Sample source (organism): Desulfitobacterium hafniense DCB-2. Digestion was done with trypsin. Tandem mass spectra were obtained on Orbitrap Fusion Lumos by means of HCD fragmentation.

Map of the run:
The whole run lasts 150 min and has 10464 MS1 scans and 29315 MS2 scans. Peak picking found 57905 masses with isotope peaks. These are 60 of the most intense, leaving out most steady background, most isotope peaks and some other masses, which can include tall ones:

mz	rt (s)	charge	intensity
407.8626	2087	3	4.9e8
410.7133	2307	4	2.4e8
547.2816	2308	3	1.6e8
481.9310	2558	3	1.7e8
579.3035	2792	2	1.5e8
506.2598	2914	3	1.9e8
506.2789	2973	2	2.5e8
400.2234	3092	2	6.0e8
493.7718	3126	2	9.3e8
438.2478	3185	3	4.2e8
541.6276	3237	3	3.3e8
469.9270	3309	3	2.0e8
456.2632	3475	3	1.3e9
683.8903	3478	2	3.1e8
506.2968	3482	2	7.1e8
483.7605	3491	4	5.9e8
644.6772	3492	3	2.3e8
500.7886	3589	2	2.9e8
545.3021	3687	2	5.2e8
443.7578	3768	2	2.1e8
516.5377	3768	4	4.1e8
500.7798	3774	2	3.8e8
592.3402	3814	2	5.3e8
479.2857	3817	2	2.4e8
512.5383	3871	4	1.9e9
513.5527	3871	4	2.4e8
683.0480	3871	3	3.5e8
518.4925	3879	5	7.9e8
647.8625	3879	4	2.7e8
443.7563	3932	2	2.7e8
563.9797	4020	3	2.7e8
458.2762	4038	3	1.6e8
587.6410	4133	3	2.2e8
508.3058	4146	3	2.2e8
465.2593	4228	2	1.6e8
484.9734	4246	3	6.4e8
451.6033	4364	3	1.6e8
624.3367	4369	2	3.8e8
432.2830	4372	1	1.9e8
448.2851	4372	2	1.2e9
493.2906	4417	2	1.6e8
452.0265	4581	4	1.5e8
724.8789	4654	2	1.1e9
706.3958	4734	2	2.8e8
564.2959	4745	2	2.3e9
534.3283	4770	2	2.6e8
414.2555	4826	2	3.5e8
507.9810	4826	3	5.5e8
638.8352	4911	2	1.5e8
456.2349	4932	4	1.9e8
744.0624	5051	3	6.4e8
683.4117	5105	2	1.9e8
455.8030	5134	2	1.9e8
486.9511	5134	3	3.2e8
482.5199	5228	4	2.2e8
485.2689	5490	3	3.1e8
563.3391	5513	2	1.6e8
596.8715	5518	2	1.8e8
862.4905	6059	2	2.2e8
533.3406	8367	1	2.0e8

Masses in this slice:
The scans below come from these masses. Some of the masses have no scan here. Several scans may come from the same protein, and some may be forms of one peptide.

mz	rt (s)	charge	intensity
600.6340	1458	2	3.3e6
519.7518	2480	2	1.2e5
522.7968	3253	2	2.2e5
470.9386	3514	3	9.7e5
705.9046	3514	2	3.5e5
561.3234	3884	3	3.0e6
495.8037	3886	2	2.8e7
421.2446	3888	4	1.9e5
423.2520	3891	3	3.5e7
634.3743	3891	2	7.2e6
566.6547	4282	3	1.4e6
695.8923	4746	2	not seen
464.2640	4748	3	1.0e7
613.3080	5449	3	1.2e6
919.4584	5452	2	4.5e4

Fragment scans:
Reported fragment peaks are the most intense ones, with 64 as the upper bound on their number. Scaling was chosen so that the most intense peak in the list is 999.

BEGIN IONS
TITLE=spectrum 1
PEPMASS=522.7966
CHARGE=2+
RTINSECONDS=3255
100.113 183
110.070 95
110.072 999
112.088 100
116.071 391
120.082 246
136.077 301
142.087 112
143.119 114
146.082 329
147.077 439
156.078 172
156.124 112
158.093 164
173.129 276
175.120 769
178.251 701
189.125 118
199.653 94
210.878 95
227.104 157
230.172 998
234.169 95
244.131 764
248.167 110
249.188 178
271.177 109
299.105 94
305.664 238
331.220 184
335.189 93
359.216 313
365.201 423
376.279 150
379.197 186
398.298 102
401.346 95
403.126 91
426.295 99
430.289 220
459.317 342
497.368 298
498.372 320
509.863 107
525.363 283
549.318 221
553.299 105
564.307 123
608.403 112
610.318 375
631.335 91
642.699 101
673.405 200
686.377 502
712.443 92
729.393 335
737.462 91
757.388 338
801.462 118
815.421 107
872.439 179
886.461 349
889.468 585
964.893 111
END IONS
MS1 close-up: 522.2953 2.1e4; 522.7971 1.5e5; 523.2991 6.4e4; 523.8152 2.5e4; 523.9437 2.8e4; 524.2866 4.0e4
Candidate peptides:
  [+229.1629]-EHGGFLR, medium, 80%
  another sequence or form, very low, 20%
Interpreted peaks:
mz,ion
110.07,immonium H
112.09,immonium R-NH3
120.08,immonium F
158.09,y1-NH3
175.12,y1
230.17,intact tag
271.18,y2-NH3
305.66,b4 2+
331.22,a1
359.22,b1
379.20,b5 2+
549.32,y5
553.30,b3
610.32,b4
686.38,y6
729.39,a5
757.39,b5

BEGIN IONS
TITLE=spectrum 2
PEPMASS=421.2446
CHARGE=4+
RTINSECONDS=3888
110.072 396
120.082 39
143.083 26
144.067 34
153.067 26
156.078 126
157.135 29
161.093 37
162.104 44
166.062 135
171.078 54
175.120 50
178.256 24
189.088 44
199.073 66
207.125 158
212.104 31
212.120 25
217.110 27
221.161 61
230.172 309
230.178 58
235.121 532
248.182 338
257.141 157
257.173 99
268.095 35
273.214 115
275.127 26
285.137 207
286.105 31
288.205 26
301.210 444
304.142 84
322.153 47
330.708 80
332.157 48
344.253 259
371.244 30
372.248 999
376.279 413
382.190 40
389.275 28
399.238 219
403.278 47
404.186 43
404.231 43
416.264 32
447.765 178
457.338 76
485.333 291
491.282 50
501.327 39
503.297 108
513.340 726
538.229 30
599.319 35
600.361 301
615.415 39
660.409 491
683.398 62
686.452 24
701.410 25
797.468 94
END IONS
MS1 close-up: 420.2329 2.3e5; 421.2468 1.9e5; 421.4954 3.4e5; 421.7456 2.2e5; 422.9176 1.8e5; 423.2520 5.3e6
Candidate peptides:
  [+229.1629]-AAIDTSPHFHK[+229.1629], high, 99%
Interpreted peaks:
mz,ion
110.07,immonium H
120.08,immonium F
161.09,internal TS-CO
171.08,internal TS-H2O
189.09,internal TS
207.13,internal PH-CO
230.17,intact tag
235.12,internal PH
257.14,internal HF-CO
257.17,y2 2+
273.21,a1
285.14,internal HF
301.21,b1
304.14,internal SPH-H2O
322.15,internal SPH
330.71,y3 2+
344.25,a2
372.25,b2
376.28,y1
382.19,internal PHF
399.24,y4 2+
447.77,y5 2+
457.34,a3
485.33,b3
491.28,y6 2+
513.34,y2
599.32,y8 2+
600.36,b4
660.41,y3
683.40,b5-H2O
701.41,b5
797.47,y4

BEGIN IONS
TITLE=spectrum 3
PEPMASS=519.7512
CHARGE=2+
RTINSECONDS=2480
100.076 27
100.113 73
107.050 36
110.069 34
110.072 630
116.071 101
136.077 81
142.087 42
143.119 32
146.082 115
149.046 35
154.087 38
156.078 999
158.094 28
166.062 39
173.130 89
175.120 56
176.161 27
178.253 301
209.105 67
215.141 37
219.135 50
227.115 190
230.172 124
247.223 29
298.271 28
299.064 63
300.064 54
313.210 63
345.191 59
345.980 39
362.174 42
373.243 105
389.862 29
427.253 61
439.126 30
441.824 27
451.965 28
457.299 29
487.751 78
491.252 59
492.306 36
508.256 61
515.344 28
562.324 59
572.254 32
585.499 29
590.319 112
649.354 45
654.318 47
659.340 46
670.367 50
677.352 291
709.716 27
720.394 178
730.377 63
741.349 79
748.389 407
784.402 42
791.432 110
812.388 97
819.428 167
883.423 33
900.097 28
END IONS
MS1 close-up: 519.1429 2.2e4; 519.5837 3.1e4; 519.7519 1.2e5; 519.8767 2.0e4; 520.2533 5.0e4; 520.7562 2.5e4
Candidate peptides:
  [+229.1629]-M[+15.9949]NYSAAH, high, 98%
Interpreted peaks:
mz,ion
110.07,immonium H
136.08,immonium Y
156.08,y1
209.11,y2-H2O
227.12,y2
230.17,intact tag
427.25,b2-CH4SO
487.75,precursor-CH4SO 2+
491.25,b2
590.32,b3-CH4SO
654.32,b3
677.35,b4-CH4SO
741.35,b4
748.39,b5-CH4SO
812.39,b5
819.43,b6-CH4SO
883.42,b6

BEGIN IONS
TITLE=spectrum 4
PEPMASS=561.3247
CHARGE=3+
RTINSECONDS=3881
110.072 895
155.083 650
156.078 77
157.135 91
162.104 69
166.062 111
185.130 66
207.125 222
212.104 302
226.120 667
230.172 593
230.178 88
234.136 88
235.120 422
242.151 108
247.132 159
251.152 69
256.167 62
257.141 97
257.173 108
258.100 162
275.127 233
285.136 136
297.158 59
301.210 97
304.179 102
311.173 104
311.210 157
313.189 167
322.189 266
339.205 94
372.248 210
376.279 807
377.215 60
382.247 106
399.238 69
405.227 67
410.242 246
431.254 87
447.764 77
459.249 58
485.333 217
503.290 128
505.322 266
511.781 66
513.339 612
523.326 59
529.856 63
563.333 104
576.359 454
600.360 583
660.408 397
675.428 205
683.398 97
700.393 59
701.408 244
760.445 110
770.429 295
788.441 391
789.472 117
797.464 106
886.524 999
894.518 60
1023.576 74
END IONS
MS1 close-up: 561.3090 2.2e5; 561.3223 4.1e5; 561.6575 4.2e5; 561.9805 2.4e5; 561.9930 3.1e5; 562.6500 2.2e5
The same neutral mass as scan 2, in a different charge state and at about the same time. The peaks in common include that scan's b5, y1, y2, y2 2+, y3, y4, y4 2+ and y5 2+.
Candidate peptides:
  [+229.1629]-AAIDTSPHFHK[+229.1629], high, 99%
Interpreted peaks:
mz,ion
110.07,immonium H
230.17,intact tag
257.17,y2 2+
301.21,b1
372.25,b2
376.28,y1
399.24,y4 2+
447.76,y5 2+
485.33,b3
511.78,b8 2+
513.34,y2
600.36,b4
660.41,y3
683.40,b5-H2O
701.41,b5
760.45,a6
770.43,b6-H2O
788.44,b6
797.46,y4
894.52,y5

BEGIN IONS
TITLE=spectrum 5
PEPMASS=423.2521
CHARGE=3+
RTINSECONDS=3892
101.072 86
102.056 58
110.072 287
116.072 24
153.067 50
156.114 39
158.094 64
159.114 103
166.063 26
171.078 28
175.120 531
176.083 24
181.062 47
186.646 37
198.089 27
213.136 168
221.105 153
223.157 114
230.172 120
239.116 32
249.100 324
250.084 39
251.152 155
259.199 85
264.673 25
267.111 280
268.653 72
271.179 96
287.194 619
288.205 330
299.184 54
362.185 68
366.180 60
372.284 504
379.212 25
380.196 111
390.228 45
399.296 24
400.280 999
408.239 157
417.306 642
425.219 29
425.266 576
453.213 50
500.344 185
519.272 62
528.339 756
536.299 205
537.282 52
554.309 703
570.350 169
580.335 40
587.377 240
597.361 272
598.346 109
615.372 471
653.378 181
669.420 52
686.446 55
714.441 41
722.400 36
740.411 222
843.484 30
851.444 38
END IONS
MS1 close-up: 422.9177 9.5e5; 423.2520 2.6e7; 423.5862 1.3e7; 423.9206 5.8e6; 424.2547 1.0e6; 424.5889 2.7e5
Candidate peptides:
  [+229.1629]-GLQSVEHLR, high, 99%
Interpreted peaks:
mz,ion
101.07,immonium Q
102.06,immonium E
110.07,immonium H
158.09,y1-NH3
175.12,y1
213.14,y3 2+
223.16,internal HL-CO
230.17,intact tag
239.12,internal EH-CO
249.10,internal EH-H2O
251.15,internal HL
259.20,a1
267.11,internal EH
268.65,y4-H2O 2+
271.18,y2-NH3
287.19,b1
288.21,y2
362.19,internal EHL-H2O
366.18,internal VEH
372.28,a2
380.20,internal EHL
400.28,b2
408.24,y3-NH3
425.27,y3
453.21,internal SVEH
500.34,a3
528.34,b3
536.30,y4-H2O
537.28,y4-NH3
554.31,y4
587.38,a4
597.36,b4-H2O
598.35,b4-NH3
615.37,b4
653.38,y5
686.45,a5
714.44,b5
722.40,y6-H2O
740.41,y6
843.48,b6
851.44,y7-NH3

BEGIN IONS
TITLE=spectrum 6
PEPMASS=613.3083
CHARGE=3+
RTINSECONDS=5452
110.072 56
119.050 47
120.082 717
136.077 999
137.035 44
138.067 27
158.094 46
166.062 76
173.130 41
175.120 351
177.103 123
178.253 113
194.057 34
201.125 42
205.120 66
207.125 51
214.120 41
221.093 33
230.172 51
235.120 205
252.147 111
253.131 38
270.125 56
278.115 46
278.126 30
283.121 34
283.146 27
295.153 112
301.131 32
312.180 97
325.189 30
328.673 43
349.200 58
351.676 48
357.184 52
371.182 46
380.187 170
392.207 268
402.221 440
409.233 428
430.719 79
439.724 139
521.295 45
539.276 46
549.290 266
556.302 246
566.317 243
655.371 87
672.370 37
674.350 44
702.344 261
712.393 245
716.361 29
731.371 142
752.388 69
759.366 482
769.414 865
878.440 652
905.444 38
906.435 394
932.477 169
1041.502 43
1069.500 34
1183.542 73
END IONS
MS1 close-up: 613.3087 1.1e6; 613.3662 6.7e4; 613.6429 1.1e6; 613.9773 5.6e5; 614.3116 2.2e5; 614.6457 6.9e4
Candidate peptides:
  [+229.1629]-GDFH[+15.9949]GFYGGVFPHR, fairly high, 90%
Interpreted peaks:
mz,ion
110.07,immonium H
120.08,immonium F
136.08,immonium Y
158.09,y1-NH3
175.12,y1
205.12,y3 2+
207.13,internal PH-CO
214.12,internal GGV
221.09,internal YG
230.17,intact tag
235.12,internal PH
278.12,internal YGG
295.15,y2-NH3
301.13,internal FH[+15.9949]
312.18,y2
351.68,b4 2+
371.18,b5-H2O 2+
380.19,b5 2+
392.21,y3-NH3
402.22,b2
409.23,y3
521.30,a3
539.28,y4-NH3
549.29,b3
556.30,y4
655.37,y5
674.35,a4
702.34,b4
712.39,y6
731.37,a5
752.39,y7-NH3
759.37,b5
769.41,y7
878.44,a6
906.44,b6
932.48,y8
1041.50,a7
1069.50,b7
1183.54,b9

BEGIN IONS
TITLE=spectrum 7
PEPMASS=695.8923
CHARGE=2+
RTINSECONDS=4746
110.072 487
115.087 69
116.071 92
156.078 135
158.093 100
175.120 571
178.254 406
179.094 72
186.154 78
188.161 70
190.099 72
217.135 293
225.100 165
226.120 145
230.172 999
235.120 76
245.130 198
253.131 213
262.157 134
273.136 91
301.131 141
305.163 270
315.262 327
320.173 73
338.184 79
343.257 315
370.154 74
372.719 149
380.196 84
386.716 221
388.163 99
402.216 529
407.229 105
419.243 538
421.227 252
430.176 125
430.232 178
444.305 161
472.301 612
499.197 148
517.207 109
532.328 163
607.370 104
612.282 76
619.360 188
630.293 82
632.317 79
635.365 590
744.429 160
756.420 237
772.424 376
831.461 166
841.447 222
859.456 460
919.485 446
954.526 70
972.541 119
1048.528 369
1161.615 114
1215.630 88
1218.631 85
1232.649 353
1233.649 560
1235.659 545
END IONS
Candidate peptides:
  [+229.1629]-IEYHSIPFR, high, 99%
Interpreted peaks:
mz,ion
110.07,immonium H
158.09,y1-NH3
175.12,y1
217.14,internal PF-CO
225.10,internal HS
230.17,intact tag
245.13,internal PF
273.14,internal YH-CO
301.13,internal YH
305.16,y2-NH3
315.26,a1
320.17,internal HSI-H2O
338.18,internal HSI
343.26,b1
370.15,internal YHS-H2O
386.72,b4 2+
388.16,internal YHS
402.22,y3-NH3
419.24,y3
421.23,b5-H2O 2+
430.18,internal EYH
430.23,b5 2+
444.31,a2
472.30,b2
517.21,internal EYHS
532.33,y4
607.37,a3
619.36,y5
635.37,b3
744.43,a4
756.42,y6
772.42,b4
831.46,a5
841.45,b5-H2O
859.46,b5
919.49,y7
954.53,b6-H2O
972.54,b6
1048.53,y8

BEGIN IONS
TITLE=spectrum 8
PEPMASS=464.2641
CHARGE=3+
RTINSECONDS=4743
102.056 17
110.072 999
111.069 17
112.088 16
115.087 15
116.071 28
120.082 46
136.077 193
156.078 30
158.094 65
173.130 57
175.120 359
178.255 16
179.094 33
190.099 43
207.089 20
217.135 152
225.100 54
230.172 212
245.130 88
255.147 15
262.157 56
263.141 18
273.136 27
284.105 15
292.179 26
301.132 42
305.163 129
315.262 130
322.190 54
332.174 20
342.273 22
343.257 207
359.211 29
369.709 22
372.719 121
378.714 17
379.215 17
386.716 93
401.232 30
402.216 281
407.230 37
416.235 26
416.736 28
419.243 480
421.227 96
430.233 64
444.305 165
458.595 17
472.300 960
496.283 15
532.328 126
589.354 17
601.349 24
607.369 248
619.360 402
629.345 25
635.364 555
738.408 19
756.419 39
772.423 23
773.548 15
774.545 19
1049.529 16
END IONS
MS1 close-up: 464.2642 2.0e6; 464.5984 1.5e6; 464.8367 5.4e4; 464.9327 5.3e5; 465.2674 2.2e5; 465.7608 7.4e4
Same neutral mass as scan 7, in a different charge state and at about the same time. Shared peaks include scan 7's b4, b4 2+, b5 2+, y1, y3, y4, y5 and y6.
Candidate peptides:
  [+229.1629]-IEYHSIPFR, high, 99%
Interpreted peaks:
mz,ion
102.06,immonium E
110.07,immonium H
112.09,immonium R-NH3
120.08,immonium F
136.08,immonium Y
158.09,y1-NH3
175.12,y1
207.09,internal HS-H2O
217.14,internal PF-CO
225.10,internal HS
230.17,intact tag
245.13,internal PF
273.14,internal YH-CO
301.13,internal YH
305.16,y2-NH3
315.26,a1
322.19,y2
343.26,b1
369.71,y6-H2O 2+
378.71,y6 2+
386.72,b4 2+
401.23,y3-H2O
402.22,y3-NH3
419.24,y3
421.23,b5-H2O 2+
430.23,b5 2+
444.31,a2
472.30,b2
532.33,y4
601.35,y5-H2O
607.37,a3
619.36,y5
635.36,b3
738.41,y6-H2O
756.42,y6
772.42,b4

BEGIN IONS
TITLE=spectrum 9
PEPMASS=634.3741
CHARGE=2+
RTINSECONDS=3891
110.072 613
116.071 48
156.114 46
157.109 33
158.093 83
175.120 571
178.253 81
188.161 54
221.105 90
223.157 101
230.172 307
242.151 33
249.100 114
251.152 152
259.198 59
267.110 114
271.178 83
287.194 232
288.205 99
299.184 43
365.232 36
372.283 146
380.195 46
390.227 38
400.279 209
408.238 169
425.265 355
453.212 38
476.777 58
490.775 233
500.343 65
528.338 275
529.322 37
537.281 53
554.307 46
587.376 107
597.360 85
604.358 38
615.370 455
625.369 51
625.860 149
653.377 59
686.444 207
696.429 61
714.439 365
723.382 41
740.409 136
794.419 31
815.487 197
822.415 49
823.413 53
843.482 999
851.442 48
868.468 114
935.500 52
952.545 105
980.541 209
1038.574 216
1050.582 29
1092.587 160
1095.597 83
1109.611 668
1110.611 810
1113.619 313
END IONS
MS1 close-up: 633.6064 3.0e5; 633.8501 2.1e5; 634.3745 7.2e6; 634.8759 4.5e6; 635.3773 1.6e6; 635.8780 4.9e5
The same neutral mass as scan 5, at another charge and at about the same time. Recurring here: scan 5's b5, b6, y1, y2, y3, y4, y5 and y6.
Candidate peptides:
  [+229.1629]-GLQSVEHLR, high, 99%
Interpreted peaks:
mz,ion
110.07,immonium H
157.11,y1-H2O
158.09,y1-NH3
175.12,y1
223.16,internal HL-CO
230.17,intact tag
242.15,internal LQ
249.10,internal EH-H2O
251.15,internal HL
259.20,a1
267.11,internal EH
271.18,y2-NH3
287.19,b1
288.21,y2
372.28,a2
380.20,internal EHL
400.28,b2
408.24,y3-NH3
425.27,y3
453.21,internal SVEH
490.78,b7 2+
500.34,a3
528.34,b3
537.28,y4-NH3
554.31,y4
587.38,a4
597.36,b4-H2O
615.37,b4
625.37,precursor-H2O 2+
625.86,precursor-NH3 2+
653.38,y5
686.44,a5
696.43,b5-H2O
714.44,b5
723.38,y6-NH3
740.41,y6
815.49,a6
843.48,b6
851.44,y7-NH3
868.47,y7
952.55,a7
980.54,b7

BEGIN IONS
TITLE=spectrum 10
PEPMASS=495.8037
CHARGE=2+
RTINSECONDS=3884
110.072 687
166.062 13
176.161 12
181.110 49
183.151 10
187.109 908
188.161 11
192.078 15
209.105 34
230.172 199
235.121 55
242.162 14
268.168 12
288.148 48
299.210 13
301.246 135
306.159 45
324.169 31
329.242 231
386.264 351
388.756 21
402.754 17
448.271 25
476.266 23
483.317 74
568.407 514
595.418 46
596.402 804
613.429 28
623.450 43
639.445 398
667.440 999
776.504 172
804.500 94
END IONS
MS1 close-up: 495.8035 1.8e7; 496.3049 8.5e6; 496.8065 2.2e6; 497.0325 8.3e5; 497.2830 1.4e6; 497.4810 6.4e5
Candidate peptides:
  [+229.1629]-VGPIAHPA, high, 99%
Interpreted peaks:
mz,ion
110.07,immonium H
181.11,internal AH-CO
187.11,y2
209.11,internal AH
230.17,intact tag
235.12,internal HP
268.17,internal GPI
301.25,a1
306.16,y3-H2O
324.17,y3
329.24,b1
386.26,b2
402.75,b6 2+
483.32,b3
568.41,a4
596.40,b4
639.45,a5
667.44,b5
776.50,a6
804.50,b6

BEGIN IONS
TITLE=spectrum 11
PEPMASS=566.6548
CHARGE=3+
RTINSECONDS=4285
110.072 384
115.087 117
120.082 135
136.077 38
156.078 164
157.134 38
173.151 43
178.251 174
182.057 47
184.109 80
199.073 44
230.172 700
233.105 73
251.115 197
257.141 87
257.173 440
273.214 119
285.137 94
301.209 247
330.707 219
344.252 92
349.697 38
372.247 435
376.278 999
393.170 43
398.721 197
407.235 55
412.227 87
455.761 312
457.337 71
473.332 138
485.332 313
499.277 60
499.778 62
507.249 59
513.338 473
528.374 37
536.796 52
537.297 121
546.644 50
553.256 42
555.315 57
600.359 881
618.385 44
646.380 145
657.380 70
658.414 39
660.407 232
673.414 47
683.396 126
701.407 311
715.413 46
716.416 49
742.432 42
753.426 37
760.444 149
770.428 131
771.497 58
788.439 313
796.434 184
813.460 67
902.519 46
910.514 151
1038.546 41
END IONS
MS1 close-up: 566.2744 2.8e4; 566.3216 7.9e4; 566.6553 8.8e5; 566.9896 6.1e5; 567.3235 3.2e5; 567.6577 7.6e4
Relative to scan 4, this peptide measures about 15.99 Da heavier. Shared peaks include scan 4's b3, b4, b5, b6, y1, y2, y2 2+ and y3. Shifted by that mass, divided by the ion's charge: that scan's y4 to 813.46, y4 2+ to 407.24, y5 to 910.51, y5 2+ to 455.76.
Candidate peptides:
  [+229.1629]-AAIDTSPH[+15.9949]FHK[+229.1629], fairly high, 90%
Interpreted peaks:
mz,ion
110.07,immonium H
120.08,immonium F
230.17,intact tag
251.12,internal PH[+15.9949]
257.14,internal FH-CO
257.17,y2 2+
273.21,a1
285.14,internal FH
301.21,b1
330.71,y3 2+
344.25,a2
372.25,b2
376.28,y1
398.72,y4-NH3 2+
407.24,y4 2+
455.76,y5 2+
457.34,a3
485.33,b3
499.28,y6 2+
499.78,y6 2+ isotope
513.34,y2
600.36,b4
660.41,y3
673.41,a5
683.40,b5-H2O
701.41,b5
760.44,a6
770.43,b6-H2O
788.44,b6
796.43,y4-NH3
813.46,y4
910.51,y5
1038.55,b8

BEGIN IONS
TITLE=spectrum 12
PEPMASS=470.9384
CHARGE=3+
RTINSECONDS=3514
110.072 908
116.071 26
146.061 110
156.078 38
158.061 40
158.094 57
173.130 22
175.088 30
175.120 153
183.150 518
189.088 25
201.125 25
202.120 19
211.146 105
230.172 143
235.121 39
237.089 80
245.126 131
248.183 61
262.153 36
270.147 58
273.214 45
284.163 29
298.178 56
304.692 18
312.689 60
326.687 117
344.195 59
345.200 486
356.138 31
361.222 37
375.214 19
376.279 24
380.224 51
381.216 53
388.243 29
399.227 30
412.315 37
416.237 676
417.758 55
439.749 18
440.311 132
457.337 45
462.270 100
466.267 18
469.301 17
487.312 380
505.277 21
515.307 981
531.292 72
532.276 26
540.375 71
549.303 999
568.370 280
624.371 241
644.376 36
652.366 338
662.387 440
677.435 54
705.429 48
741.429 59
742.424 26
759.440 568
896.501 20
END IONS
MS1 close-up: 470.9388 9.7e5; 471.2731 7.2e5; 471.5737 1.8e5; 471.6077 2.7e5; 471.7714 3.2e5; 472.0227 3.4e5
Candidate peptides:
  [+229.1629]-N[+0.9840]AVHPISTVSR, high, 99%
Interpreted peaks:
mz,ion
110.07,immonium H
158.09,y1-NH3
173.13,internal IS-CO
175.12,y1
183.15,internal PI-CO
189.09,internal ST
201.13,internal IS
211.15,internal PI
230.17,intact tag
235.12,internal HP
245.13,y2-NH3
262.15,y2
298.18,internal PIS
326.69,b4 2+
344.20,y3-NH3
345.20,b1
361.22,y3
375.21,b5 2+
380.22,y7 2+
388.24,a2
399.23,internal PIST
416.24,b2
439.75,y8-H2O 2+
462.27,y4
466.27,b7-H2O 2+
487.31,a3
515.31,b3
531.29,y5-H2O
532.28,y5-NH3
549.30,y5
624.37,a4
644.38,y6-H2O
652.37,b4
662.39,y6
741.43,y7-H2O
759.44,y7
896.50,y8

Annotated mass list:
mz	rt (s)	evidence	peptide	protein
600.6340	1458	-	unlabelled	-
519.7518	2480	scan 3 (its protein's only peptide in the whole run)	[+229.1629]-M[+15.9949]NYSAAH	DUF3786 domain-containing protein (B8FRH7) (rests on one peptide)
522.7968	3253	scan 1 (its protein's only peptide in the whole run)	[+229.1629]-EHGGFLR (uncertain)	histidine kinase (B8FZI2), if the peptide is right (rests on one peptide)
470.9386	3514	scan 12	[+229.1629]-N[+0.9840]AVHPISTVSR	Superfamily I DNA/RNA helicase (B8FV53)
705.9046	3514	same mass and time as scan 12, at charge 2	[+229.1629]-N[+0.9840]AVHPISTVSR	Superfamily I DNA/RNA helicase (B8FV53)
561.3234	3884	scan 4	[+229.1629]-AAIDTSPHFHK[+229.1629]	Superfamily I DNA/RNA helicase (B8FV53)
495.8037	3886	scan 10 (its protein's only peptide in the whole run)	[+229.1629]-VGPIAHPA	Cys-tRNA(Pro)/Cys-tRNA(Cys) deacylase (B8G0D7) (rests on one peptide)
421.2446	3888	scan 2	[+229.1629]-AAIDTSPHFHK[+229.1629]	Superfamily I DNA/RNA helicase (B8FV53)
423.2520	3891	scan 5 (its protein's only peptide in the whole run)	[+229.1629]-GLQSVEHLR	Methyl-accepting chemotaxis sensory transducer with Cache sensor (B8G266) (rests on one peptide)
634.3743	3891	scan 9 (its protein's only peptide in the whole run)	[+229.1629]-GLQSVEHLR	Methyl-accepting chemotaxis sensory transducer with Cache sensor (B8G266) (rests on one peptide)
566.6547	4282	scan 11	[+229.1629]-AAIDTSPH[+15.9949]FHK[+229.1629]	Superfamily I DNA/RNA helicase (B8FV53)
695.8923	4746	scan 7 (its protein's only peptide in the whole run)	[+229.1629]-IEYHSIPFR	Bacterial Pleckstrin homology domain-containing protein (B8FYR8) (rests on one peptide)
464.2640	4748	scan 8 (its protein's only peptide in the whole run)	[+229.1629]-IEYHSIPFR	Bacterial Pleckstrin homology domain-containing protein (B8FYR8) (rests on one peptide)
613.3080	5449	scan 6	[+229.1629]-GDFH[+15.9949]GFYGGVFPHR	Transcriptional regulator, MarR family (B8G0X2)
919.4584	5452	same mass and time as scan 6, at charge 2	[+229.1629]-GDFH[+15.9949]GFYGGVFPHR	Transcriptional regulator, MarR family (B8G0X2)

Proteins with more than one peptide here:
- Scans 2, 4, 11 and 12: 2 peptides of Superfamily I DNA/RNA helicase (Dhaf_0634, B8FV53). These scans cover residues 576-586 and 888-898 of its 1584 residues.